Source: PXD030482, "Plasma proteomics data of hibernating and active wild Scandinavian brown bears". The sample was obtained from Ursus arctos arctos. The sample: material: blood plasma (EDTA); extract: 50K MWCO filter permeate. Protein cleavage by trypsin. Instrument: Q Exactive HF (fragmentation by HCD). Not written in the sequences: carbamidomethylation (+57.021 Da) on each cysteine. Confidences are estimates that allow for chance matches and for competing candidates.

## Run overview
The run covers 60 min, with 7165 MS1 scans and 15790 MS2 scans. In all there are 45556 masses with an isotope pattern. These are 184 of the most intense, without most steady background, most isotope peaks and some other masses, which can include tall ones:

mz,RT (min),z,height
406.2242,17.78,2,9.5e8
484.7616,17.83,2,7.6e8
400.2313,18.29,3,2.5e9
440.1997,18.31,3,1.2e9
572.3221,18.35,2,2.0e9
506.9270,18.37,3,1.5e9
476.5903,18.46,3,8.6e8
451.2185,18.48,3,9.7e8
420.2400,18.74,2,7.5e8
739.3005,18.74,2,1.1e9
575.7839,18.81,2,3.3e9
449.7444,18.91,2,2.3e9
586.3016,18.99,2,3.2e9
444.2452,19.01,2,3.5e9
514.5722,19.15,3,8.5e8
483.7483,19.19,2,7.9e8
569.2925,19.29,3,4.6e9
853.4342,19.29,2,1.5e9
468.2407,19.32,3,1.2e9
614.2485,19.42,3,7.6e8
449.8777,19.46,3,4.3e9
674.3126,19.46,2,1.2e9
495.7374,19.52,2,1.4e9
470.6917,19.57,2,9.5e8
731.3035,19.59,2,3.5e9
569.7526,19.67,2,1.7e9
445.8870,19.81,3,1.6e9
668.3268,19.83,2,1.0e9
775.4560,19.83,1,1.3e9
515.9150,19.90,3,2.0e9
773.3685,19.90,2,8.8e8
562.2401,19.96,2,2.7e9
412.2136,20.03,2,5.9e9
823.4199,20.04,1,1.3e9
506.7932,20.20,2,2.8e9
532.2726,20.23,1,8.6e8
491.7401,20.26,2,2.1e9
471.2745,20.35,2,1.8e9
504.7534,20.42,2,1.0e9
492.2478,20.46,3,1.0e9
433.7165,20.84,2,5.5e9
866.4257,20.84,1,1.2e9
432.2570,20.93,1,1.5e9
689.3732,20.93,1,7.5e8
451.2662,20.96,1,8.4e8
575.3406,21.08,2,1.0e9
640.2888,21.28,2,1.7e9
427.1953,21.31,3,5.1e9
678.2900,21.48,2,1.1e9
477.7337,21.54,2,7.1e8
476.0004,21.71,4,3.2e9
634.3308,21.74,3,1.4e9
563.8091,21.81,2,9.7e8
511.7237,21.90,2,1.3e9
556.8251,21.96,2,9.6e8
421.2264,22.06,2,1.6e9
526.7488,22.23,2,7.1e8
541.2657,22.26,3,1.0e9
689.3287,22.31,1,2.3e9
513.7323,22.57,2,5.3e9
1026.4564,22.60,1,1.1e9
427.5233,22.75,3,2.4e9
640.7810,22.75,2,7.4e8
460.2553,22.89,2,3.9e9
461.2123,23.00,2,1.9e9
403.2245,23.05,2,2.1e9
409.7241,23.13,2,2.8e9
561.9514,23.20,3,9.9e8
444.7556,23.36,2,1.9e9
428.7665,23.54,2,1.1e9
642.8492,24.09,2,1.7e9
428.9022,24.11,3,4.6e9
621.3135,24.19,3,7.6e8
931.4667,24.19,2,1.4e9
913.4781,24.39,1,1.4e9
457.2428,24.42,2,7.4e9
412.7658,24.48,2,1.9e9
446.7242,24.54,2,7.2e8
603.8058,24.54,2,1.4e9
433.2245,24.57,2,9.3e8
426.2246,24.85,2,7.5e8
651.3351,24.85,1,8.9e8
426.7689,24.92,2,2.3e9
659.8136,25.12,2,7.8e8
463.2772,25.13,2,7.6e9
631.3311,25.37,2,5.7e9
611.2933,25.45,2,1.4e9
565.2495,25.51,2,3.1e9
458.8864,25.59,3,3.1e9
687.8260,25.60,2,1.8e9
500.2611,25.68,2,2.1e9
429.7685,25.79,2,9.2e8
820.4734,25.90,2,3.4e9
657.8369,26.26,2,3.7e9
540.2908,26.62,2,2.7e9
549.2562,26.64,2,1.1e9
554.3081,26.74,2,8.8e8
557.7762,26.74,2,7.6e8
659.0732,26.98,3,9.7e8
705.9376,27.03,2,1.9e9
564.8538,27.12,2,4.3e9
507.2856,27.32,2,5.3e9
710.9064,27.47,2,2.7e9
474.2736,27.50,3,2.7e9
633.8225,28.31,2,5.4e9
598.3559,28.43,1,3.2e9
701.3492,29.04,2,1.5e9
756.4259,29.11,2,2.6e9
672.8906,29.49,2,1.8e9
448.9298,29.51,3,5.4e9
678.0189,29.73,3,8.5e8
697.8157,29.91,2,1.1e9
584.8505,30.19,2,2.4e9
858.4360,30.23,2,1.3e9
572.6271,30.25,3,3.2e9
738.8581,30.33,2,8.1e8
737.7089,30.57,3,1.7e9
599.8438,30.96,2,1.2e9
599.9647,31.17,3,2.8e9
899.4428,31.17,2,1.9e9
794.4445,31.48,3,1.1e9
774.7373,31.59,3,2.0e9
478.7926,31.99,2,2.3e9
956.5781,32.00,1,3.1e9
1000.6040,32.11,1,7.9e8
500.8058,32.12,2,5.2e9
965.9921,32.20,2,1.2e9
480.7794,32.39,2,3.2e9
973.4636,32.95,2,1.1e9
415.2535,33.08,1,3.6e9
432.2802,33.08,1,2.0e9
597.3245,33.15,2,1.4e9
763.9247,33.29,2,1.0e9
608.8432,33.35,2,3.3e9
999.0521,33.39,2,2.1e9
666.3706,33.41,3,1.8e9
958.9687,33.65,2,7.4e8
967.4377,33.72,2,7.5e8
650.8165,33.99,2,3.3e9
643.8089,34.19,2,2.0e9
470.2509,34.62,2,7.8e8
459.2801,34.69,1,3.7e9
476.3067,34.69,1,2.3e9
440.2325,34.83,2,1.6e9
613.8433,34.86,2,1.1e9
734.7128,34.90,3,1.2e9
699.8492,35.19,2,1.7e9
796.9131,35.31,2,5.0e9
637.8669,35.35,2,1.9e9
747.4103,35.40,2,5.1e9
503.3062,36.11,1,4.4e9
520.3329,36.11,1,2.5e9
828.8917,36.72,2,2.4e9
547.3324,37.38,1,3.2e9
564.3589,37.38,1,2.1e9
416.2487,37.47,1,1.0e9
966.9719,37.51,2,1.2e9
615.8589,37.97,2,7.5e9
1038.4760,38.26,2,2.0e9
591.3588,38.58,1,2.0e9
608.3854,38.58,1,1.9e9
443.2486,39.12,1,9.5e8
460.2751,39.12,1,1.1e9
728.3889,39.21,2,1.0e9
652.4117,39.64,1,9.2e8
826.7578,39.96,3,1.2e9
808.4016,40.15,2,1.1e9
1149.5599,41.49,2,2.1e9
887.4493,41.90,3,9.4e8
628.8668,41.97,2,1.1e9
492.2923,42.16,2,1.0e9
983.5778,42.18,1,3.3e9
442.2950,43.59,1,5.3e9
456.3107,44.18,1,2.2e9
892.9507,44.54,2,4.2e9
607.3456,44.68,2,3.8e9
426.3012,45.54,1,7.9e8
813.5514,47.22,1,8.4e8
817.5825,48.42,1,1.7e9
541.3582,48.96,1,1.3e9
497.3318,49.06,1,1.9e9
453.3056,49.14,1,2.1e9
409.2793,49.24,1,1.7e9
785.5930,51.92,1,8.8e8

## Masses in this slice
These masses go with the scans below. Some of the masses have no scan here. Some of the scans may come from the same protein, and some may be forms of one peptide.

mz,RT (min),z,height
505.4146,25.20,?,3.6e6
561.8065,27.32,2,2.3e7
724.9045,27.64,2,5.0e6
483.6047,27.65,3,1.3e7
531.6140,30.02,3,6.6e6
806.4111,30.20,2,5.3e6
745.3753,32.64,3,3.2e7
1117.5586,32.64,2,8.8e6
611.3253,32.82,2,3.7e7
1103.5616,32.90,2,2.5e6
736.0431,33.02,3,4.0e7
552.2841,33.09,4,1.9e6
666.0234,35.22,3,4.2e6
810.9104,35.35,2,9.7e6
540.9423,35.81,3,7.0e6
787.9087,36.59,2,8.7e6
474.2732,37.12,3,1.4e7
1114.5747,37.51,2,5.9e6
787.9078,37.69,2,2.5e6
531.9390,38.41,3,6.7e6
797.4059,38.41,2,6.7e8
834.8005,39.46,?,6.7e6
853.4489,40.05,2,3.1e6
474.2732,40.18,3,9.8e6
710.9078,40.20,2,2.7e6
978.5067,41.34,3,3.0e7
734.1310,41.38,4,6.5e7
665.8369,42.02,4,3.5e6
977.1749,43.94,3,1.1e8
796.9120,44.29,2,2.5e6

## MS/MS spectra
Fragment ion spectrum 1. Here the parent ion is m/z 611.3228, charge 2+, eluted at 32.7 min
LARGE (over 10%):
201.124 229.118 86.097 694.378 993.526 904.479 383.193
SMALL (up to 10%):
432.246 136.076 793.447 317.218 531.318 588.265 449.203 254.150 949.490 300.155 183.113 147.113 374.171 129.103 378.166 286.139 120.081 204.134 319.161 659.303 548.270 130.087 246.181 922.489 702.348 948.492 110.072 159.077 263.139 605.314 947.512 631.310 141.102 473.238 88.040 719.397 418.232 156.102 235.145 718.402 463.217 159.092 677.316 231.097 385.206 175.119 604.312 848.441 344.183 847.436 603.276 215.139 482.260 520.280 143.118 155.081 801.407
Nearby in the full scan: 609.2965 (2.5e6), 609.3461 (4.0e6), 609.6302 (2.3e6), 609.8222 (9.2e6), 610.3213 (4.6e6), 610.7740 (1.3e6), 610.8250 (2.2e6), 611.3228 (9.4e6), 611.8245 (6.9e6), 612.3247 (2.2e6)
Explained peaks: 147.113 [y1], 246.181 [y2], 317.218 [y3], 432.246 [y4], 531.318 [y5], 694.378 [y6], 793.447 [y7], 922.489 [y8], 993.526 [y9], 229.118 [b2], 300.155 [b3], 129.103 [y1-H2O], 130.087 [y1-NH3], 904.479 [y8-H2O], 88.040 [a1], 201.124 [a2], 235.145 [internal VY-CO], 263.139 [internal VY], 286.139 [internal VDA], 378.166 [internal YVD], 385.206 [internal VDAV], 449.203 [internal YVDA], 463.217 [internal AT[Formyl]VY], 86.097 [imm. L/I], 136.076 [imm. Y]
Best candidate: DLAT[Formyl]VYVDAVK
Estimated probability: 90%

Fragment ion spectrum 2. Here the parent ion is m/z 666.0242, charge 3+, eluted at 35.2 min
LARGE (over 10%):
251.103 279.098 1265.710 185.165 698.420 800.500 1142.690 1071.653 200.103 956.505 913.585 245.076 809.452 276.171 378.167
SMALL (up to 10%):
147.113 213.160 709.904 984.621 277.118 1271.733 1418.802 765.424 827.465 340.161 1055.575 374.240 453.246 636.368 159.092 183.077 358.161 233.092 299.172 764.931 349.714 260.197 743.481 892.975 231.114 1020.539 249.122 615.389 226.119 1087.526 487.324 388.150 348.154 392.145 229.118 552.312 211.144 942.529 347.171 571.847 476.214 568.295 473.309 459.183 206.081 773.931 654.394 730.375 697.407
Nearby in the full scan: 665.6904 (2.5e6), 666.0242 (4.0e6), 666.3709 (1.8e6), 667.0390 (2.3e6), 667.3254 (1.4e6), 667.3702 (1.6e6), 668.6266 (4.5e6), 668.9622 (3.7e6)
Explained peaks: 147.113 [y1], 260.197 [y2], 374.240 [y3], 487.324 [y4], 615.389 [y5], 743.481 [y6], 800.500 [y7], 913.585 [y8], 984.621 [y9], 1071.653 [y10], 1142.690 [y11], 571.847 [y11++], 1271.733 [y12], 636.368 [y12++], 1418.802 [y13], 709.904 [y13++], 773.931 [y14++], 809.452 [y15++], 279.098 [b2], 378.167 [b3], 764.931 [y14-H2O++], 765.424 [y14-NH3++], 251.103 [a2], 200.103 [internal AQ], 249.122 [internal FE-CO], 277.118 [internal FE], 299.172 [internal VAQ], 347.171 [internal AQF], 348.154 [internal FEA], 476.214 [internal AQFE]
Best candidate: DYVAQFEASALGKQLNLK as its M+1 isotope
Estimated probability: 99%

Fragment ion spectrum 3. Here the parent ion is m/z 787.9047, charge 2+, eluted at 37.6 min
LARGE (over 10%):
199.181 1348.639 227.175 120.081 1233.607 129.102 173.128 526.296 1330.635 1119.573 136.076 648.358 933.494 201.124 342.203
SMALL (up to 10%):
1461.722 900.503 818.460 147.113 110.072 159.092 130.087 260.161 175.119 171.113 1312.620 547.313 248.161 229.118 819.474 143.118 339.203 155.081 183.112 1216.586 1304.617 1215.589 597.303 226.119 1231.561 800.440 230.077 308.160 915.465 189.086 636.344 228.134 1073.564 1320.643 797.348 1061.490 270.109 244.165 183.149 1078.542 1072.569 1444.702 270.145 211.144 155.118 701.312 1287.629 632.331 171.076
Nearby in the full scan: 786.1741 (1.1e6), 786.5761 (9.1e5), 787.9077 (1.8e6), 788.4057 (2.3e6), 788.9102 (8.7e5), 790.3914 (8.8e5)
Explained peaks: 147.113 [y1], 248.161 [y2], 818.460 [y8], 933.494 [y9], 1119.573 [y10], 1233.607 [y11], 1348.639 [y12], 1461.722 [y13], 227.175 [b2], 342.203 [b3], 129.102 [y1-H2O], 130.087 [y1-NH3], 1215.589 [y11-H2O], 1216.586 [y11-NH3], 1330.635 [y12-H2O], 1444.702 [y13-NH3], 199.181 [a2], 155.118 [internal S[Dehydrated]L-CO], 171.076 [internal TS-H2O], 173.128 [internal TV-CO], 183.112 [internal S[Dehydrated]L], 189.086 [internal TS], 201.124 [internal TV], 229.118 [internal LD], 230.077 [internal DN], 159.092 [imm. W]
Best candidate: LLDNWDS[Dehydrated]LTSTVTK
Estimated probability: 50%
Other possibilities: LLDNWDSLT[Dehydrated]STVTK 10%; LLDNWDSLTST[Dehydrated]VTK 10%; LLDNWDSLTS[Dehydrated]TVTK 10%

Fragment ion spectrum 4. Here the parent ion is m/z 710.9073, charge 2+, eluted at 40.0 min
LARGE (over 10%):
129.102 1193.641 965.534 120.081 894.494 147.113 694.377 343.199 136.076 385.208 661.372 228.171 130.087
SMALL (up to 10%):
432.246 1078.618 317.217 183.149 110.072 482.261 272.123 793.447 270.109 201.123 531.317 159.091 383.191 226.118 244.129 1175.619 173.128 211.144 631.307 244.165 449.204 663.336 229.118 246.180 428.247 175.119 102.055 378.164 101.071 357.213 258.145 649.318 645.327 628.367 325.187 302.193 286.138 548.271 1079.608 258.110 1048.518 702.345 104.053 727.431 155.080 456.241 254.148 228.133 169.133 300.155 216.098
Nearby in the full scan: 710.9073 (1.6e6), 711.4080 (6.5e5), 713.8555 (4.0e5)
Against scan 1, the neutral mass is about 199.17 Da heavier. Recurring here: scan 1's y1, y2, y3, y4, y5, y6 and y7.
Explained peaks: 147.113 [y1], 246.180 [y2], 317.217 [y3], 432.246 [y4], 531.317 [y5], 694.377 [y6], 793.447 [y7], 894.494 [y8], 965.534 [y9], 1078.618 [y10], 1193.641 [y11], 661.372 [y12++], 228.171 [b2], 343.199 [b3], 628.367 [b6], 727.431 [b7], 1175.619 [b11], 129.102 [y1-H2O], 130.087 [y1-NH3], 211.144 [b2-NH3], 325.187 [b3-H2O], 173.128 [internal TV-CO], 201.123 [internal TV], 229.118 [internal DL], 244.129 [internal KD], 286.138 [internal VDA], 300.155 [internal DLA], 357.213 [internal KDL], 378.164 [internal YVD], 385.208 [internal VDAV], 428.247 [internal KDLA], 449.204 [internal YVDA], 136.076 [imm. Y]
Best candidate: VKDLATVYVDAVK
Estimated probability: 99%

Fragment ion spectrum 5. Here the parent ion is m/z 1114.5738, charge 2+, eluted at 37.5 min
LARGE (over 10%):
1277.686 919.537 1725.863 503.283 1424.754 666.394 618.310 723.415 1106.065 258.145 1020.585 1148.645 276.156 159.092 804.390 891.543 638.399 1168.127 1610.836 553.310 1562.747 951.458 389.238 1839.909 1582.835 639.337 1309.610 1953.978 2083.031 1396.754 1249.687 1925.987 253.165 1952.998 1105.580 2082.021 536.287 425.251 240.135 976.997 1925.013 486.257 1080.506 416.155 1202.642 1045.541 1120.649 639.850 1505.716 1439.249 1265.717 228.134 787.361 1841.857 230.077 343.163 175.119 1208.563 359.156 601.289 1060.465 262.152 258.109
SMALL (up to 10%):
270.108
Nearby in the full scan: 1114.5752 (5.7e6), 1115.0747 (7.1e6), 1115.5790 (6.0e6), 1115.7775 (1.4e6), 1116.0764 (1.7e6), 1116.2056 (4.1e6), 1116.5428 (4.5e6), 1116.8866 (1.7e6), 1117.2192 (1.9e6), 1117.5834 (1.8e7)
Explained peaks: 276.156 [y2], 389.238 [y3], 503.283 [y4], 618.310 [y5], 804.390 [y6], 951.458 [y7], 1080.506 [y8], 1208.563 [y9], 1309.610 [y10], 1505.716 [y12], 1562.747 [y13], 425.251 [b3], 553.310 [b4], 666.394 [b5], 723.415 [b6], 919.537 [b8], 1020.585 [b9], 1148.645 [b10], 1277.686 [b11], 1424.754 [b12], 1610.836 [b13], 1725.863 [b14], 1839.909 [b15], 1952.998 [b16], 976.997 [b16++], 2082.021 [b17], 258.145 [y2-H2O], 486.257 [y4-NH3], 601.289 [y5-NH3], 787.361 [y6-NH3], 536.287 [b4-NH3], 638.399 [a5], 891.543 [a8], 1120.649 [a10], 1249.687 [a11], 1396.754 [a12], 1582.835 [a13], 1106.065 [precursor-NH3++], 228.134 [internal NL], 230.077 [internal DN], 258.109 [internal EQ], 343.163 [internal DNL], 359.156 [internal TQE], 416.155 [internal WDN], 159.092 [imm. W], 2083.031 [b17 13C]
Best candidate: [Delta:H(2)C(2)]-LREQIGPVTQEFWDNLEK
Estimated probability: 80%

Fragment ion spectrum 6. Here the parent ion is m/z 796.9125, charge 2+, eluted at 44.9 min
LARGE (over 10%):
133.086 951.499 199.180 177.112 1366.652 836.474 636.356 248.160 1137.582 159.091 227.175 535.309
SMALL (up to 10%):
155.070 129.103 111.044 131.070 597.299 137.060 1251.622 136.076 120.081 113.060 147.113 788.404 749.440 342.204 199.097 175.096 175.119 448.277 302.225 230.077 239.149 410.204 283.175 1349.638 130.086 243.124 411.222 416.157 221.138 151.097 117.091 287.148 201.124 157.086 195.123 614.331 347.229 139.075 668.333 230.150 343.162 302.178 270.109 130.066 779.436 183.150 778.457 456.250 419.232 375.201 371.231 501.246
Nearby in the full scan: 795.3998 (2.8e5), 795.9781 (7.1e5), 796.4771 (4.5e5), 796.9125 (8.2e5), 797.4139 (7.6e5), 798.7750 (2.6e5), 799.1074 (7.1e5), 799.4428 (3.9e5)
Explained peaks: 147.113 [y1], 248.160 [y2], 347.229 [y3], 448.277 [y4], 535.309 [y5], 636.356 [y6], 749.440 [y7], 836.474 [y8], 951.499 [y9], 1137.582 [y10], 1251.622 [y11], 1366.652 [y12], 227.175 [b2], 342.204 [b3], 456.250 [b4], 129.103 [y1-H2O], 130.086 [y1-NH3], 230.150 [y2-H2O], 199.180 [a2], 788.404 [precursor-NH3++], 201.124 [internal SL], 230.077 [internal DN], 343.162 [internal LDN], 416.157 [internal DNW], 159.091 [imm. W]
Best candidate: LLDNWDSLTSTVTK
Estimated probability: 99%

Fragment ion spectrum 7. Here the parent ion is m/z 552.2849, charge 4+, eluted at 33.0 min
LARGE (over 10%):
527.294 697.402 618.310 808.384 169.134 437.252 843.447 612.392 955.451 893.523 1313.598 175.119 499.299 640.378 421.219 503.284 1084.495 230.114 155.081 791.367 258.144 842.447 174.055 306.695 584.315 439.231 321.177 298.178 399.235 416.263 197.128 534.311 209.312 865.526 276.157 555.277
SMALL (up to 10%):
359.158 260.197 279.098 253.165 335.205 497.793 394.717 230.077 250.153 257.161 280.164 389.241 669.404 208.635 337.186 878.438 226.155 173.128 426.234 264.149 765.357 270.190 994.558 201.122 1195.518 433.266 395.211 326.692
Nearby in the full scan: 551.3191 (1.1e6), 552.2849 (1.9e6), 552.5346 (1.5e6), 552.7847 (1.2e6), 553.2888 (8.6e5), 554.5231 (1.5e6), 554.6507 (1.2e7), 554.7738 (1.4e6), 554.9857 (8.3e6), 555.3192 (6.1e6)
Explained peaks: 276.157 [y2], 389.241 [y3], 503.284 [y4], 618.310 [y5], 808.384 [y6], 955.451 [y7], 1084.495 [y8], 1313.598 [y10], 270.190 [b2], 399.235 [b3], 527.294 [b4], 264.149 [b4++], 640.378 [b5], 697.402 [b6], 893.523 [b8], 994.558 [b9], 497.793 [b9++], 258.144 [y2-H2O], 791.367 [y6-NH3], 1195.518 [y9-NH3], 253.165 [b2-NH3], 499.299 [a4], 669.404 [a6], 865.526 [a8], 155.081 [internal GP], 169.134 [internal PV-CO], 173.128 [internal VT-CO], 197.128 [internal PV], 201.122 [internal VT], 230.077 [internal DN], 230.114 [internal TQ], 280.164 [internal PVT-H2O], 298.178 [internal PVT], 359.158 [internal TQE], 426.234 [internal PVTQ], 555.277 [internal PVTQE]
Best candidate: LREQIGPVTQEFW[Trp->Kynurenin]DNLEK
Estimated probability: 90%

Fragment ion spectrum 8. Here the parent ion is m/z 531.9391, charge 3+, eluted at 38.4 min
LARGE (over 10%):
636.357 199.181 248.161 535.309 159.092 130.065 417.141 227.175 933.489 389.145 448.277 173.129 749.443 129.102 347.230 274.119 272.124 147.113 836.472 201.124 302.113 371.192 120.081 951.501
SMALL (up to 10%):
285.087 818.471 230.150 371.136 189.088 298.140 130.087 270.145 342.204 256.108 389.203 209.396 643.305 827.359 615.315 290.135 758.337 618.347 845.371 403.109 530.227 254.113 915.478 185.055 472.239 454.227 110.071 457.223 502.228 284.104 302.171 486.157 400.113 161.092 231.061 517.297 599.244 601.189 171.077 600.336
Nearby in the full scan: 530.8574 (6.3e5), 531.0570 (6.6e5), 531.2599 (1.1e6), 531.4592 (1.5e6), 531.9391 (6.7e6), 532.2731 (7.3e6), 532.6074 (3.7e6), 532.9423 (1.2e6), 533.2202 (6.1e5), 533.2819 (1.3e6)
Against scan 6, the neutral mass is about 0.99 Da heavier. Shared peaks include scan 6's y2, y3, y4, y5, y6, y7, y8 and y9.
Explained peaks: 147.113 [y1], 248.161 [y2], 347.230 [y3], 448.277 [y4], 535.309 [y5], 636.357 [y6], 749.443 [y7], 836.472 [y8], 951.501 [y9], 227.175 [b2], 342.204 [b3], 643.305 [b5], 758.337 [b6], 845.371 [b7], 129.102 [y1-H2O], 130.087 [y1-NH3], 230.150 [y2-H2O], 517.297 [y5-H2O], 618.347 [y6-H2O], 933.489 [y9-H2O], 827.359 [b7-H2O], 199.181 [a2], 615.315 [a5], 161.092 [internal TS-CO], 171.077 [internal TS-H2O], 173.129 [internal SL-CO], 189.088 [internal TS], 201.124 [internal SL], 231.061 [internal DN[Deamidated]], 272.124 [internal TST-H2O], 274.119 [internal N[Deamidated]W-CO], 290.135 [internal TST], 302.113 [internal N[Deamidated]W], 302.171 [internal SLT], 371.136 [internal WDS-H2O], 389.145 [internal WDS], 389.203 [internal SLTS], 417.141 [internal DN[Deamidated]W], 502.228 [internal WDSL], 530.227 [internal LDN[Deamidated]W], 159.092 [imm. W]
Best candidate: LLDN[Deamidated]WDSLTSTVTK
Estimated probability: 98%

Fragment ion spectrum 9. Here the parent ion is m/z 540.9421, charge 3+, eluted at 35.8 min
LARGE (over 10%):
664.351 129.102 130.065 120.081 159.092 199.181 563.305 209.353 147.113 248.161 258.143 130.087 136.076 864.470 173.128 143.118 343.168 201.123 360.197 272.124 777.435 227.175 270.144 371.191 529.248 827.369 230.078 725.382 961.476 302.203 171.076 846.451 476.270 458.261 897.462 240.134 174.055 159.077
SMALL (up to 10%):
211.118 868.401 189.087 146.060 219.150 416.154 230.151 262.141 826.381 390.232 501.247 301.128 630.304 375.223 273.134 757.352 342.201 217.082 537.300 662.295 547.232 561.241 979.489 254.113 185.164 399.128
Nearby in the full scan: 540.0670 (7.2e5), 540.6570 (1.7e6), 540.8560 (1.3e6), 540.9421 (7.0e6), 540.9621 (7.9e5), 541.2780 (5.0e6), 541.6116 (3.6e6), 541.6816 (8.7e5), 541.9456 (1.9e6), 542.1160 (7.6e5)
Against scan 6, this peptide measures about 27.99 Da heavier. Shared peaks include scan 6's b2, b3, y1 and y2. Moved by the same mass: that scan's y4 to 476.270, y5 to 563.305, y6 to 664.351, y7 to 777.435, y8 to 864.470.
Explained peaks: 147.113 [y1], 248.161 [y2], 476.270 [y4], 563.305 [y5], 664.351 [y6], 777.435 [y7], 864.470 [y8], 979.489 [y9], 227.175 [b2], 342.201 [b3], 757.352 [b6], 129.102 [y1-H2O], 130.087 [y1-NH3], 230.151 [y2-H2O], 458.261 [y4-H2O], 846.451 [y8-H2O], 961.476 [y9-H2O], 199.181 [a2], 171.076 [internal TS-H2O], 173.128 [internal SL-CO], 189.087 [internal TS], 201.123 [internal SL], 217.082 [internal ST[Formyl]], 230.078 [internal DN], 273.134 [internal NW-CO], 301.128 [internal NW], 416.154 [internal DNW], 159.092 [imm. W]
Best candidate: LLDNWDSLTST[Formyl]VTK
Estimated probability: 55%
Other possibilities: LLDNWDSLTSTVT[Formyl]K 15%

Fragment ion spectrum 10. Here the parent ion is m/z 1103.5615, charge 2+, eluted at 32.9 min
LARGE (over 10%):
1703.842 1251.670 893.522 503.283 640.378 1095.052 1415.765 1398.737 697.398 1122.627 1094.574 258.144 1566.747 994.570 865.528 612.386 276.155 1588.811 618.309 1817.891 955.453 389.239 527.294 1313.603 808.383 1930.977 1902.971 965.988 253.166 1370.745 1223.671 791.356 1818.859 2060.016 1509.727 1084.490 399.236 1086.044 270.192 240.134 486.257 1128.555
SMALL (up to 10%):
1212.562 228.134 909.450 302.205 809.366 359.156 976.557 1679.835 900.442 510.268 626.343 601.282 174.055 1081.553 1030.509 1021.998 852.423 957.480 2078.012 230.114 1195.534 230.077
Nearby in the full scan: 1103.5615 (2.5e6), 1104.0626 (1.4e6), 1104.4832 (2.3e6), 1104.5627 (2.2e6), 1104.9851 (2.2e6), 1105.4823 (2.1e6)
Same neutral mass as scan 7, at another charge and at about the same time. The peaks in common include that scan's y2, y3, y4, y5, y6, y7, y8 and y10.
Explained peaks: 276.155 [y2], 389.239 [y3], 503.283 [y4], 618.309 [y5], 808.383 [y6], 955.453 [y7], 1084.490 [y8], 1212.562 [y9], 1313.603 [y10], 1509.727 [y12], 1566.747 [y13], 1679.835 [y14], 270.192 [b2], 399.236 [b3], 527.294 [b4], 640.378 [b5], 697.398 [b6], 893.522 [b8], 994.570 [b9], 1122.627 [b10], 1251.670 [b11], 626.343 [b11++], 1398.737 [b12], 1588.811 [b13], 1703.842 [b14], 852.423 [b14++], 1817.891 [b15], 909.450 [b15++], 1930.977 [b16], 965.988 [b16++], 2060.016 [b17], 1030.509 [b17++], 258.144 [y2-H2O], 486.257 [y4-NH3], 601.282 [y5-NH3], 791.356 [y6-NH3], 1195.534 [y9-NH3], 253.166 [b2-NH3], 510.268 [b4-NH3], 976.557 [b9-H2O], 900.442 [b15-H2O++], 957.480 [b16-NH3++], 1021.998 [b17-NH3++], 612.386 [a5], 865.528 [a8], 1223.671 [a11], 1370.745 [a12], 1902.971 [a16], 1095.052 [precursor-NH3++], 228.134 [internal NL], 230.077 [internal DN], 230.114 [internal TQ], 359.156 [internal TQE]
Best candidate: LREQIGPVTQEFW[Trp->Kynurenin]DNLEK
Estimated probability: 90%

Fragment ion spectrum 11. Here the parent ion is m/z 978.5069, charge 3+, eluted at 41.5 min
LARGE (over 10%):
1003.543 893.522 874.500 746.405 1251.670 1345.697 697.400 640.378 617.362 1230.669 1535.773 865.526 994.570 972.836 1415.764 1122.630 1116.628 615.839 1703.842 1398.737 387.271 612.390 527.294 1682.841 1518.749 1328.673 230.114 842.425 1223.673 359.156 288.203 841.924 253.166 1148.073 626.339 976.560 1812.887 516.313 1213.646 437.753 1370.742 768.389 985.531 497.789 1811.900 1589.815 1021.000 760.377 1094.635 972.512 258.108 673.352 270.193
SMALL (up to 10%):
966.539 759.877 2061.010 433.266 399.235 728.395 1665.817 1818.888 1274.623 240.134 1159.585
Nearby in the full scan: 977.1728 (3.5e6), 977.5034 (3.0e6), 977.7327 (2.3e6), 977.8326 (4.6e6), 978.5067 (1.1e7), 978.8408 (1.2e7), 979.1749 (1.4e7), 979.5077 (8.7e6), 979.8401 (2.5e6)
Compared with scan 7, the neutral mass is about 727.39 Da heavier. The peaks in common include scan 7's b2, b3, b4, b5, b6, b8, b9 and b9++. Moved by the same mass: scan 7's y2 to 1003.543 (y8 here), y3 to 1116.628 (y9 here), y4 to 1230.669 (y10 here), y5 to 1345.697 (y11 here), y6 to 1535.773 (y12 here).
Explained peaks: 288.203 [y2], 387.271 [y3], 516.313 [y4], 617.362 [y5], 746.405 [y6], 874.500 [y7], 437.753 [y7++], 1003.543 [y8], 1116.628 [y9], 1230.669 [y10], 615.839 [y10++], 1345.697 [y11], 673.352 [y11++], 1535.773 [y12], 768.389 [y12++], 1682.841 [y13], 841.924 [y13++], 1021.000 [y16++], 270.193 [b2], 399.235 [b3], 527.294 [b4], 640.378 [b5], 697.400 [b6], 893.522 [b8], 994.570 [b9], 497.789 [b9++], 1122.630 [b10], 1251.670 [b11], 626.339 [b11++], 1398.737 [b12], 1703.842 [b14], 728.395 [y6-H2O], 985.531 [y8-H2O], 1213.646 [y10-NH3], 1328.673 [y11-NH3], 1518.749 [y12-NH3], 759.877 [y12-NH3++], 1665.817 [y13-NH3], 253.166 [b2-NH3], 976.560 [b9-H2O], 865.526 [a8], 1094.635 [a10], 1223.673 [a11], 1370.742 [a12], 972.836 [precursor-NH3+++], 230.114 [internal TQ], 258.108 [internal EQ], 359.156 [internal TQE], 760.377 [y12-NH3++ 13C], 842.425 [y13++ 13C]
Best candidate: LREQIGPVTQEFW[Trp->Kynurenin]DNLEKETEVLR
Estimated probability: 90%

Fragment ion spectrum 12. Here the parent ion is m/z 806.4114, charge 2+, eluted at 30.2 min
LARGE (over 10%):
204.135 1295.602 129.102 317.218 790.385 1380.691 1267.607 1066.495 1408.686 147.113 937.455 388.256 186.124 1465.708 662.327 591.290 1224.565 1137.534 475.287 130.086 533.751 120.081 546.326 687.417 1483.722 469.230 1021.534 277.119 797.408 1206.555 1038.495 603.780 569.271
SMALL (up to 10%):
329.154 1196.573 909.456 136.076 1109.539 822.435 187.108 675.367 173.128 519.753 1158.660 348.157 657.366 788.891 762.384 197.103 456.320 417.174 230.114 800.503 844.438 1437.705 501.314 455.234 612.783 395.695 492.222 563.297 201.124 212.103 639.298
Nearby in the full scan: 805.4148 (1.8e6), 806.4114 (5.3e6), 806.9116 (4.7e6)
Explained peaks: 147.113 [y1], 204.135 [y2], 317.218 [y3], 388.256 [y4], 475.287 [y5], 546.326 [y6], 675.367 [y7], 822.435 [y8], 1021.534 [y10], 329.154 [b3], 492.222 [b4], 591.290 [b5], 662.327 [b6], 790.385 [b7], 395.695 [b7++], 937.455 [b8], 469.230 [b8++], 1066.495 [b9], 533.751 [b9++], 1137.534 [b10], 569.271 [b10++], 1224.565 [b11], 612.783 [b11++], 1295.602 [b12], 1408.686 [b13], 1465.708 [b14], 129.102 [y1-H2O], 130.086 [y1-NH3], 186.124 [y2-H2O], 187.108 [y2-NH3], 1380.691 [y13-H2O], 197.103 [b2-NH3], 1206.555 [b11-H2O], 603.780 [b11-H2O++], 639.298 [b12-H2O++], 563.297 [a5], 762.384 [a7], 909.456 [a8], 1038.495 [a9], 1109.539 [a10], 1196.573 [a11], 1267.607 [a12], 1437.705 [a14], 797.408 [precursor-H2O++], 212.103 [internal ASA-H2O], 230.114 [internal ASA], 277.119 [internal FE], 348.157 [internal FEA], 120.081 [imm. F], 136.076 [imm. Y]
Best candidate: GRDYVAQFEASALGK
Estimated probability: 99%

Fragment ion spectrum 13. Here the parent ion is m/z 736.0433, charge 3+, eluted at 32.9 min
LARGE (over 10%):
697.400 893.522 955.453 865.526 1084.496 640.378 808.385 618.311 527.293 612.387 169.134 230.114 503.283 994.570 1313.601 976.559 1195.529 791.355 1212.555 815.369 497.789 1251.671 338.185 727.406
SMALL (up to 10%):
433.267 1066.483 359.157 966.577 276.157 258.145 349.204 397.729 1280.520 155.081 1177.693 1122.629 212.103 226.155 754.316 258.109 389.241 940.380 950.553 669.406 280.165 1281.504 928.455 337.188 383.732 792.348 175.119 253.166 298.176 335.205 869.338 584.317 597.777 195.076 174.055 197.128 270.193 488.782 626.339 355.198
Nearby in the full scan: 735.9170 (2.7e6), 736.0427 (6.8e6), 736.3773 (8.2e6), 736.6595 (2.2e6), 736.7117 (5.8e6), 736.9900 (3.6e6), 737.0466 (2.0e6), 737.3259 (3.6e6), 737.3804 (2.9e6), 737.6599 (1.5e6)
Same neutral mass as scan 10, at another charge and at about the same time. The peaks in common include that scan's y3, y4, y5, y6, y7, y8, y9 and y10.
Explained peaks: 276.157 [y2], 389.241 [y3], 503.283 [y4], 618.311 [y5], 808.385 [y6], 955.453 [y7], 1084.496 [y8], 1212.555 [y9], 1313.601 [y10], 270.193 [b2], 527.293 [b4], 640.378 [b5], 697.400 [b6], 349.204 [b6++], 397.729 [b7++], 893.522 [b8], 994.570 [b9], 497.789 [b9++], 1122.629 [b10], 1251.671 [b11], 626.339 [b11++], 258.145 [y2-H2O], 791.355 [y6-NH3], 1066.483 [y8-H2O], 1195.529 [y9-NH3], 597.777 [y9-H2O++], 253.166 [b2-NH3], 976.559 [b9-H2O], 488.782 [b9-H2O++], 612.387 [a5], 669.406 [a6], 865.526 [a8], 966.577 [a9], 155.081 [internal GP], 169.134 [internal PV-CO], 197.128 [internal PV], 212.103 [internal TQ-H2O], 230.114 [internal TQ], 258.109 [internal EQ], 280.165 [internal PVT-H2O], 298.176 [internal PVT], 355.198 [internal GPVT], 359.157 [internal TQE]
Best candidate: LREQIGPVTQEFW[Trp->Kynurenin]DNLEK
Estimated probability: 90%

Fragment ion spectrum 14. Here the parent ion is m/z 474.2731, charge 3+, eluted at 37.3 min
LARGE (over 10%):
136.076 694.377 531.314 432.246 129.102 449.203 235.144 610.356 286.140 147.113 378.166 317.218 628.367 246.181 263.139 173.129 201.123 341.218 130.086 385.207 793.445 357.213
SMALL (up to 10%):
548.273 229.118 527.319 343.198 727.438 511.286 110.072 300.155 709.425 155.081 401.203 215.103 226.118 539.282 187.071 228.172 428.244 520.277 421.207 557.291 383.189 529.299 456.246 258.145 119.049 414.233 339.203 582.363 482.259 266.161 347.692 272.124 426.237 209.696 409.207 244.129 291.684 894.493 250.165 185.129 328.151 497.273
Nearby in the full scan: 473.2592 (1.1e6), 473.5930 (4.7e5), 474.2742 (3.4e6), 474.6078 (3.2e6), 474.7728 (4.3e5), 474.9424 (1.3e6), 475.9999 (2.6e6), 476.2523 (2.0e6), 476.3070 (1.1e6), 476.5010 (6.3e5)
Same neutral mass as scan 4, at another charge, but 3 min earlier. Shared peaks include that scan's y1, y2, y3, y4, y5, y6, y7 and y8.
Explained peaks: 147.113 [y1], 246.181 [y2], 317.218 [y3], 432.246 [y4], 531.314 [y5], 266.161 [y5++], 694.377 [y6], 347.692 [y6++], 793.445 [y7], 894.493 [y8], 228.172 [b2], 343.198 [b3], 527.319 [b5], 628.367 [b6], 727.438 [b7], 129.102 [y1-H2O], 130.086 [y1-NH3], 414.233 [y4-H2O], 610.356 [b6-H2O], 709.425 [b7-H2O], 173.129 [internal TV-CO], 185.129 [internal LA], 187.071 [internal DA], 201.123 [internal TV], 215.103 [internal VD], 229.118 [internal DL], 235.144 [internal VY-CO], 244.129 [internal KD], 263.139 [internal VY], 286.140 [internal VDA], 300.155 [internal DLA], 357.213 [internal KDL], 378.166 [internal YVD], 385.207 [internal VDAV], 401.203 [internal DLAT], 449.203 [internal YVDA], 136.076 [imm. Y]
Best candidate: VKDLATVYVDAVK
Estimated probability: 99%

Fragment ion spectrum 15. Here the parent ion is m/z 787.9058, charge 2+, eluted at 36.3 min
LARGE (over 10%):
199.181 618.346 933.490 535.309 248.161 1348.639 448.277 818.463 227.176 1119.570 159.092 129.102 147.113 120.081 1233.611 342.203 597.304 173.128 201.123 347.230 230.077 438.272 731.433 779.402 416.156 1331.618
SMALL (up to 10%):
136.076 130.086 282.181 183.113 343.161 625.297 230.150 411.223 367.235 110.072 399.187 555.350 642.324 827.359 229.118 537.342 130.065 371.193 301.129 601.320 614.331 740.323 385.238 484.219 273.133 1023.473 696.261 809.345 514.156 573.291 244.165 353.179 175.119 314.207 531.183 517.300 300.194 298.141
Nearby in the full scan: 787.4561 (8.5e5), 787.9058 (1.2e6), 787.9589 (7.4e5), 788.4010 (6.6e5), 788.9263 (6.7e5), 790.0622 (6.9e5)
Against scan 6, the neutral mass is about 18.01 Da lighter. The peaks in common include scan 6's b2, b3, y1, y2, y3, y4 and y5. Shifted by that mass: scan 6's y6 to 618.346, y7 to 731.433, y8 to 818.463, y9 to 933.490, y10 to 1119.570.
Explained peaks: 147.113 [y1], 248.161 [y2], 347.230 [y3], 448.277 [y4], 535.309 [y5], 618.346 [y6], 731.433 [y7], 818.463 [y8], 933.490 [y9], 1119.570 [y10], 1233.611 [y11], 1348.639 [y12], 227.176 [b2], 342.203 [b3], 642.324 [b5], 129.102 [y1-H2O], 130.086 [y1-NH3], 230.150 [y2-H2O], 517.300 [y5-H2O], 601.320 [y6-NH3], 1331.618 [y12-NH3], 625.297 [b5-NH3], 740.323 [b6-NH3], 827.359 [b7-NH3], 1023.473 [b9-NH3], 199.181 [a2], 314.207 [a3], 614.331 [a5], 173.128 [internal SL-CO], 183.113 [internal SL-H2O], 201.123 [internal SL], 229.118 [internal LD], 230.077 [internal DN], 273.133 [internal NW-CO], 301.129 [internal NW], 343.161 [internal LDN], 371.193 [internal SLT[Dehydrated]S], 399.187 [internal DSLT[Dehydrated]], 416.156 [internal DNW], 531.183 [internal DNWD], 159.092 [imm. W]
Best candidate: LLDNWDSLT[Dehydrated]STVTK
Estimated probability: 85%
Other possibilities: LLDNWDSLTS[Dehydrated]TVTK 5%

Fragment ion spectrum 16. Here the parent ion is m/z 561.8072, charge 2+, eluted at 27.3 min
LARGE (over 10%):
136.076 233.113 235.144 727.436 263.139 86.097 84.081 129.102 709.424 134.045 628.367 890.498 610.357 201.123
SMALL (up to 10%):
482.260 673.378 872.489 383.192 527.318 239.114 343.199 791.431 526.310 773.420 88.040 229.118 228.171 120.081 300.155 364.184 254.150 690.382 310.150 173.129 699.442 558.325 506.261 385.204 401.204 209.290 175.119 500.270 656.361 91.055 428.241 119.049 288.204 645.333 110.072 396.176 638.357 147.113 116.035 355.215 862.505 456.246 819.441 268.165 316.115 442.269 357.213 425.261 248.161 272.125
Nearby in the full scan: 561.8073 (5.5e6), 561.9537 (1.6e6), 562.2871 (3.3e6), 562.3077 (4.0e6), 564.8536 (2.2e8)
Relative to scan 14, this peptide measures about 298.20 Da lighter. Recurring here: scan 14's b2, b3, b5, b6 and b7. Moved by the same mass: scan 14's y4 to 134.045 (y1 here), y5 to 233.113 (y2 here), y6 to 396.176 (y3 here).
Explained peaks: 134.045 [y1], 233.113 [y2], 396.176 [y3], 228.171 [b2], 343.199 [b3], 527.318 [b5], 628.367 [b6], 727.436 [b7], 890.498 [b8], 116.035 [y1-H2O], 610.357 [b6-H2O], 709.424 [b7-H2O], 355.215 [b7-H2O++], 872.489 [b8-H2O], 699.442 [a7], 862.505 [a8], 173.129 [internal TV-CO], 201.123 [internal TV], 229.118 [internal DL], 235.144 [internal VY-CO], 263.139 [internal VY], 300.155 [internal DLA], 357.213 [internal KDL], 364.184 [internal TVY], 401.204 [internal DLAT], 84.081 [imm. K-NH3], 86.097 [imm. L/I], 88.040 [imm. D], 136.076 [imm. Y]
Best candidate: VKDLATVYVD
Estimated probability: 99%

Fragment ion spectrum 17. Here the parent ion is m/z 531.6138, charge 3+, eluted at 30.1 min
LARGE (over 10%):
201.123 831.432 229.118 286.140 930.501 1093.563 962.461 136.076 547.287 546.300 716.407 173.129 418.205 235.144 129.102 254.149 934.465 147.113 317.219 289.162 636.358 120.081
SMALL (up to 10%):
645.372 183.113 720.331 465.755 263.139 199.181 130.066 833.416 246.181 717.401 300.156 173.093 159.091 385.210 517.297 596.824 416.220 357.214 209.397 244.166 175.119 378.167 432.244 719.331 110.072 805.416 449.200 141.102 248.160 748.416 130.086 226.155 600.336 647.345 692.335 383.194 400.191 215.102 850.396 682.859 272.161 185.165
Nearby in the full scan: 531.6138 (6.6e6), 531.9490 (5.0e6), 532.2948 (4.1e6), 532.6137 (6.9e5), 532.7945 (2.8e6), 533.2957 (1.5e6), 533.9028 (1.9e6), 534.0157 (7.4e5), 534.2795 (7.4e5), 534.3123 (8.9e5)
Explained peaks: 175.119 [y1], 289.162 [y3], 418.205 [y4], 546.300 [y5], 645.372 [y6], 716.407 [y7], 831.432 [y8], 416.220 [y8++], 930.501 [y9], 465.755 [y9++], 1093.563 [y10], 547.287 [y10++], 596.824 [y11++], 647.345 [y12++], 682.859 [y13++], 229.118 [b2], 300.156 [b3], 400.191 [y4-H2O], 383.194 [b4-H2O], 201.123 [a2], 272.161 [a3], 173.093 [internal AT], 215.102 [internal VD], 235.144 [internal VY-CO], 263.139 [internal VY], 286.140 [internal VDA], 357.214 [internal VKE], 378.167 [internal YVD], 385.210 [internal VDAV], 136.076 [imm. Y]
Best candidate: DLATVYVDAVKEGGR
Estimated probability: 99%

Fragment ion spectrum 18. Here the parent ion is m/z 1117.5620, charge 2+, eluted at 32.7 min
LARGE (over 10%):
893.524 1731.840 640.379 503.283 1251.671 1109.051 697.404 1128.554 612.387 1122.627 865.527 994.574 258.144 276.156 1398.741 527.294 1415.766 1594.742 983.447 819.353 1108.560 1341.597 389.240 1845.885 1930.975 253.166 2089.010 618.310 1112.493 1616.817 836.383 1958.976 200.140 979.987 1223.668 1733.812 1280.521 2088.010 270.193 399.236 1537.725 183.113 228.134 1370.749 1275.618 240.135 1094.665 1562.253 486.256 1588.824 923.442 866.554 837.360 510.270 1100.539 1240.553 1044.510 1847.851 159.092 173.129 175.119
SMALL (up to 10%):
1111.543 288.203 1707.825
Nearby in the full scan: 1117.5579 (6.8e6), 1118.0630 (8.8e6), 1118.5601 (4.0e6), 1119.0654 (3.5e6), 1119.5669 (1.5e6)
Compared with scan 7, this peptide measures about 28.00 Da heavier. Recurring here: that scan's b5, b6, b8, b9, y2, y3, y4 and y5. Shifted by that mass: that scan's y6 to 836.383, y7 to 983.447, y8 to 1112.493, y10 to 1341.597.
Explained peaks: 276.156 [y2], 389.240 [y3], 503.283 [y4], 618.310 [y5], 836.383 [y6], 983.447 [y7], 1112.493 [y8], 1240.553 [y9], 1341.597 [y10], 1537.725 [y12], 1594.742 [y13], 1707.825 [y14], 270.193 [b2], 399.236 [b3], 527.294 [b4], 640.379 [b5], 697.404 [b6], 893.524 [b8], 994.574 [b9], 1122.627 [b10], 1251.671 [b11], 1398.741 [b12], 1616.817 [b13], 1731.840 [b14], 1845.885 [b15], 923.442 [b15++], 1958.976 [b16], 979.987 [b16++], 2088.010 [b17], 1044.510 [b17++], 258.144 [y2-H2O], 486.256 [y4-NH3], 819.353 [y6-NH3], 253.166 [b2-NH3], 510.270 [b4-NH3], 612.387 [a5], 865.527 [a8], 1370.749 [a12], 1588.824 [a13], 1930.975 [a16], 1108.560 [precursor-H2O++], 1109.051 [precursor-NH3++], 200.140 [internal NL-CO], 228.134 [internal NL], 159.092 [imm. W], 2089.010 [b17 13C]
Best candidate: LREQIGPVTQEFW[Dioxidation]DNLEK
Estimated probability: 90%

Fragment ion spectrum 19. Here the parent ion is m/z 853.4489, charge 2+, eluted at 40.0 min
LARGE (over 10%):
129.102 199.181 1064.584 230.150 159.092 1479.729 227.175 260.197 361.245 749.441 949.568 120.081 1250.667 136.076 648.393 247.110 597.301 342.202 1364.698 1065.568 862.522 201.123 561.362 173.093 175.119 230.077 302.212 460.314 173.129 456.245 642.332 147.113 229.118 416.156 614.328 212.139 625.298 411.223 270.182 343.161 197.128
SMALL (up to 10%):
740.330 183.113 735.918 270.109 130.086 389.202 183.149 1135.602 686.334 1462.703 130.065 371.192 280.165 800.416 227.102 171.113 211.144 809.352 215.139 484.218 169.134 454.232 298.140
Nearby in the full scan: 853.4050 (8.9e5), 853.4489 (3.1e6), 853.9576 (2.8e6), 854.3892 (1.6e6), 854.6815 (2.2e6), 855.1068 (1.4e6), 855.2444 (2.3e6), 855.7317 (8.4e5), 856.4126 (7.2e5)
Relative to scan 6, the neutral mass is about 113.07 Da heavier. Shared peaks include that scan's b2, b3 and b4. Moved by the same mass: scan 6's y3 to 460.314 (y4 here), y4 to 561.362 (y5 here), y5 to 648.393 (y6 here), y6 to 749.441 (y7 here), y7 to 862.522 (y8 here).
Explained peaks: 260.197 [y2], 361.245 [y3], 460.314 [y4], 561.362 [y5], 648.393 [y6], 749.441 [y7], 862.522 [y8], 1064.584 [y10], 1250.667 [y11], 1364.698 [y12], 1479.729 [y13], 227.175 [b2], 342.202 [b3], 456.245 [b4], 1462.703 [y13-NH3], 625.298 [b5-NH3], 740.330 [b6-NH3], 199.181 [a2], 173.129 [internal SL-CO], 183.113 [internal SL-H2O], 197.128 [internal LT-H2O], 201.123 [internal SL], 212.139 [internal TK-H2O], 215.139 [internal LT], 229.118 [internal LD], 230.077 [internal DN], 230.150 [internal TK], 343.161 [internal LDN], 389.202 [internal SLTS], 416.156 [internal DNW], 159.092 [imm. W]
Best candidate: LLDNWDSLTSTVTKL
Estimated probability: 90%

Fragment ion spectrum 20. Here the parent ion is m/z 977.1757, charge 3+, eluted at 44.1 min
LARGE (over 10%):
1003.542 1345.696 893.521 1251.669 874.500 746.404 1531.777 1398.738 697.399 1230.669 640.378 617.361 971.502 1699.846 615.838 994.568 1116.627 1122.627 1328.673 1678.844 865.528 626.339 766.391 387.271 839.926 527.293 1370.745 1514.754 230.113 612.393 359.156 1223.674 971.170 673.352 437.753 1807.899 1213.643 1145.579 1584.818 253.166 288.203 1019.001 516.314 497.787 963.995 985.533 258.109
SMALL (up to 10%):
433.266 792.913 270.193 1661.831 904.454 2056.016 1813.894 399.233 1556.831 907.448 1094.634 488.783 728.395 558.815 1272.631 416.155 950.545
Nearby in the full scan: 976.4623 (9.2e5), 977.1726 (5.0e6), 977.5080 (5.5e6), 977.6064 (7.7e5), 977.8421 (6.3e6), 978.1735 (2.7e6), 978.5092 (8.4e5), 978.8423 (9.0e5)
Compared with scan 11, the neutral mass is about 3.99 Da lighter. The peaks in common include that scan's y7, y7++, y8, y9, y10, y10++, y11 and y11++. Moved by the same mass, divided by the ion's charge: that scan's b14 to 1699.846, y12 to 1531.777, y12++ to 766.391, y13 to 1678.844, y13++ to 839.926.
Explained peaks: 288.203 [y2], 387.271 [y3], 516.314 [y4], 617.361 [y5], 746.404 [y6], 874.500 [y7], 437.753 [y7++], 1003.542 [y8], 1116.627 [y9], 558.815 [y9++], 1230.669 [y10], 615.838 [y10++], 1345.696 [y11], 673.352 [y11++], 1531.777 [y12], 766.391 [y12++], 1678.844 [y13], 839.926 [y13++], 1807.899 [y14], 904.454 [y14++], 1019.001 [y16++], 1145.579 [y19++], 270.193 [b2], 399.233 [b3], 527.293 [b4], 640.378 [b5], 697.399 [b6], 893.521 [b8], 994.568 [b9], 497.787 [b9++], 1122.627 [b10], 1251.669 [b11], 626.339 [b11++], 1398.738 [b12], 1584.818 [b13], 792.913 [b13++], 1699.846 [b14], 1813.894 [b15], 907.448 [b15++], 963.995 [b16++], 2056.016 [b17], 728.395 [y6-H2O], 985.533 [y8-H2O], 1213.643 [y10-NH3], 1328.673 [y11-NH3], 1514.754 [y12-NH3], 1661.831 [y13-NH3], 253.166 [b2-NH3], 488.783 [b9-H2O++], 865.528 [a8], 1094.634 [a10], 1223.674 [a11], 1370.745 [a12], 1556.831 [a13], 971.170 [precursor-H2O+++], 971.502 [precursor-NH3+++], 230.113 [internal TQ], 258.109 [internal EQ], 359.156 [internal TQE], 416.155 [internal WDN]
Best candidate: LREQIGPVTQEFWDNLEKETEVLR
Estimated probability: 99%

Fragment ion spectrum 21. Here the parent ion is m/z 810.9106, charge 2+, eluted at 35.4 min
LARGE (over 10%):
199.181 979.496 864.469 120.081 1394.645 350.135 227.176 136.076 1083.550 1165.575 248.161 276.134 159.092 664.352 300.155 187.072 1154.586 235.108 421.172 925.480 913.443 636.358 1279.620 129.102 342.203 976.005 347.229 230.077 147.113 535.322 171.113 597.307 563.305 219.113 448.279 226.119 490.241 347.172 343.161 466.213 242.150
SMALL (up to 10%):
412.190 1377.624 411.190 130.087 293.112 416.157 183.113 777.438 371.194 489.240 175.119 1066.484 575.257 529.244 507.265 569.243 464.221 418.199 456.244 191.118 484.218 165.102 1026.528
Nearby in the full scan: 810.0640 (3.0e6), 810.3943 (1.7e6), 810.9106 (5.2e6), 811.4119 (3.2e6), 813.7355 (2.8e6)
Against scan 6, the neutral mass is about 28.00 Da heavier. The peaks in common include scan 6's b2, b3, b4, y1, y2, y3 and y4. Shifted by that mass: that scan's y5 to 563.305, y6 to 664.352, y7 to 777.438, y8 to 864.469, y9 to 979.496.
Explained peaks: 147.113 [y1], 248.161 [y2], 347.229 [y3], 448.279 [y4], 563.305 [y5], 664.352 [y6], 777.438 [y7], 864.469 [y8], 979.496 [y9], 1165.575 [y10], 1279.620 [y11], 1394.645 [y12], 227.176 [b2], 342.203 [b3], 456.244 [b4], 129.102 [y1-H2O], 130.087 [y1-NH3], 1377.624 [y12-NH3], 199.181 [a2], 230.077 [internal DN], 343.161 [internal LDN], 416.157 [internal DNW], 529.244 [internal LDNW], 159.092 [imm. W]
Best candidate: LLDNWDSLTS[Formyl]TVTK
Estimated probability: 85%

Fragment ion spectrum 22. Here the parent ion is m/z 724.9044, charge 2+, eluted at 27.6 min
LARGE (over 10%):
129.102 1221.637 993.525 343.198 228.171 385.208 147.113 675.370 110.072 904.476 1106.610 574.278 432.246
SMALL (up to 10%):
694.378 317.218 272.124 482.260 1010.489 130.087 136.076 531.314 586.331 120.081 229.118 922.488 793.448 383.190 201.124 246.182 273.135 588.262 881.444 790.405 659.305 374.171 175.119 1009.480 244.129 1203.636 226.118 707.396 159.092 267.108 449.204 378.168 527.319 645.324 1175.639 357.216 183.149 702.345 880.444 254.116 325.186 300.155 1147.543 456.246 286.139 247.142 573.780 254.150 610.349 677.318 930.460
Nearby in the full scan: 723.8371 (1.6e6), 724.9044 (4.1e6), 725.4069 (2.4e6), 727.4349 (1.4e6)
Relative to scan 4, the neutral mass is about 27.99 Da heavier. Shared peaks include that scan's b3, y1, y2, y3, y4, y5, y6 and y7. Moved by the same mass: that scan's b11 to 1203.636, y8 to 922.488, y9 to 993.525, y10 to 1106.610, y11 to 1221.637.
Explained peaks: 147.113 [y1], 246.182 [y2], 317.218 [y3], 432.246 [y4], 531.314 [y5], 694.378 [y6], 793.448 [y7], 922.488 [y8], 993.525 [y9], 1106.610 [y10], 1221.637 [y11], 675.370 [y12++], 228.171 [b2], 343.198 [b3], 527.319 [b5], 1203.636 [b11], 129.102 [y1-H2O], 130.087 [y1-NH3], 904.476 [y8-H2O], 325.186 [b3-H2O], 1175.639 [a11], 201.124 [internal DL-CO], 229.118 [internal DL], 244.129 [internal KD], 286.139 [internal VDA], 300.155 [internal DLA], 357.216 [internal KDL], 378.168 [internal YVD], 385.208 [internal VDAV], 449.204 [internal YVDA], 136.076 [imm. Y]
Best candidate: VKDLAT[Formyl]VYVDAVK
Estimated probability: 90%

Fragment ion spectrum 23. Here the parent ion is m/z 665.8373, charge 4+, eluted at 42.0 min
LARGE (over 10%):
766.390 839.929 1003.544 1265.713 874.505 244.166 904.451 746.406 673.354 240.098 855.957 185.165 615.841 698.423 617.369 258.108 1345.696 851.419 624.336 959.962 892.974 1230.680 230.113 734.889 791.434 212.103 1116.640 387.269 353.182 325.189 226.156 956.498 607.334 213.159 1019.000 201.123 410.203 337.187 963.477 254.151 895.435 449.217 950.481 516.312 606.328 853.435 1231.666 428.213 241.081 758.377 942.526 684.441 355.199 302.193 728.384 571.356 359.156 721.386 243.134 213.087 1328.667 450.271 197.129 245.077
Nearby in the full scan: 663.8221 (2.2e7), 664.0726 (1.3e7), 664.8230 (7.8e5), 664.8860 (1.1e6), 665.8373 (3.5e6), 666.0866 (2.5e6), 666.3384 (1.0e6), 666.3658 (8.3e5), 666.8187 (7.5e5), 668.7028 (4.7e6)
Compared with scan 20, this peptide measures about 269.19 Da lighter. The peaks in common include scan 20's y10, y10++, y11, y11++, y12++, y13++, y14++ and y16++. Shifted by that mass: that scan's b4 to 258.108 (b2 here), b6 to 428.213 (b4 here), b8 to 624.336 (b6 here), b10 to 853.435 (b8 here).
Explained peaks: 387.269 [y3], 516.312 [y4], 617.369 [y5], 746.406 [y6], 874.505 [y7], 1003.544 [y8], 1116.640 [y9], 1230.680 [y10], 615.841 [y10++], 1345.696 [y11], 673.354 [y11++], 766.390 [y12++], 839.929 [y13++], 904.451 [y14++], 1019.000 [y16++], 258.108 [b2], 428.213 [b4], 624.336 [b6], 853.435 [b8], 728.384 [y6-H2O], 607.334 [y10-NH3++], 1328.667 [y11-NH3], 895.435 [y14-H2O++], 959.962 [y15-NH3++], 240.098 [b2-H2O], 241.081 [b2-NH3], 353.182 [b3-H2O], 410.203 [b4-H2O], 606.328 [b6-H2O], 230.113 [a2], 185.165 [internal VL-CO], 197.129 [internal PV], 201.123 [internal VT], 213.159 [internal VL], 243.134 [internal LE], 254.151 [internal GPV], 355.199 [internal GPVT], 359.156 [internal TQE]
Best candidate: EQIGPVTQEFWDNLEKETEVLR
Estimated probability: 99%

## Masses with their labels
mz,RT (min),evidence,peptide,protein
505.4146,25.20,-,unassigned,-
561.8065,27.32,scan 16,VKDLATVYVD,APOA1
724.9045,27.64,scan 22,VKDLAT[Formyl]VYVDAVK,APOA1
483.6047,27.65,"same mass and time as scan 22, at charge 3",VKDLAT[Formyl]VYVDAVK,APOA1
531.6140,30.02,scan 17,DLATVYVDAVKEGGR,APOA1
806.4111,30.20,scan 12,GRDYVAQFEASALGK,APOA1
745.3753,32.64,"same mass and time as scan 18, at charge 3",LREQIGPVTQEFW[Dioxidation]DNLEK,APOA1
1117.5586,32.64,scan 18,LREQIGPVTQEFW[Dioxidation]DNLEK,APOA1
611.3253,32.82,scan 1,DLAT[Formyl]VYVDAVK,APOA1
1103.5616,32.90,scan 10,LREQIGPVTQEFW[Trp->Kynurenin]DNLEK,APOA1
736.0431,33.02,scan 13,LREQIGPVTQEFW[Trp->Kynurenin]DNLEK,APOA1
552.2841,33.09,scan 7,LREQIGPVTQEFW[Trp->Kynurenin]DNLEK,APOA1
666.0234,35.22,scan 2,DYVAQFEASALGKQLNLK as its M+1 isotope,APOA1
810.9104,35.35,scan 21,LLDNWDSLTS[Formyl]TVTK,APOA1
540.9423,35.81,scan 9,LLDNWDSLTST[Formyl]VTK (uncertain),"APOA1, if the peptide is right"
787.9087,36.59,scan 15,LLDNWDSLT[Dehydrated]STVTK (site uncertain),APOA1
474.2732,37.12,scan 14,VKDLATVYVDAVK,APOA1
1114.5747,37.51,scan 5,[Delta:H(2)C(2)]-LREQIGPVTQEFWDNLEK (uncertain),"APOA1, if the peptide is right"
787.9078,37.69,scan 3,LLDNWDS[Dehydrated]LTSTVTK (site uncertain),APOA1
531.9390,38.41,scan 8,LLDN[Deamidated]WDSLTSTVTK,APOA1
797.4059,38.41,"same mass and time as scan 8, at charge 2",LLDN[Deamidated]WDSLTSTVTK,APOA1
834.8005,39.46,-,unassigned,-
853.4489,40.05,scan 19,LLDNWDSLTSTVTKL,APOA1
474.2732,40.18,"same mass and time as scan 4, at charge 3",VKDLATVYVDAVK,APOA1
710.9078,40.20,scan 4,VKDLATVYVDAVK,APOA1
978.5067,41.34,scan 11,LREQIGPVTQEFW[Trp->Kynurenin]DNLEKETEVLR,APOA1
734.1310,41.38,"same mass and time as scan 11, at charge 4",LREQIGPVTQEFW[Trp->Kynurenin]DNLEKETEVLR,APOA1
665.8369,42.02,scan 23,EQIGPVTQEFWDNLEKETEVLR,APOA1
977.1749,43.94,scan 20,LREQIGPVTQEFWDNLEKETEVLR,APOA1
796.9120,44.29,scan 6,LLDNWDSLTSTVTK,APOA1

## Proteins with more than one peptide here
- Scans 1, 2, 3, 4, 6, 7, 8, 10, 11, 12, 13, 14, 15, 16, 17, 18, 19, 20, 21, 22 and 23: 11 peptides of Apolipoprotein A-I (APOA1, A0A452S0P0, Ursus americanus). These scans cover residues 34-106 of its 266 residues. Scans 5 and 9 may belong here too.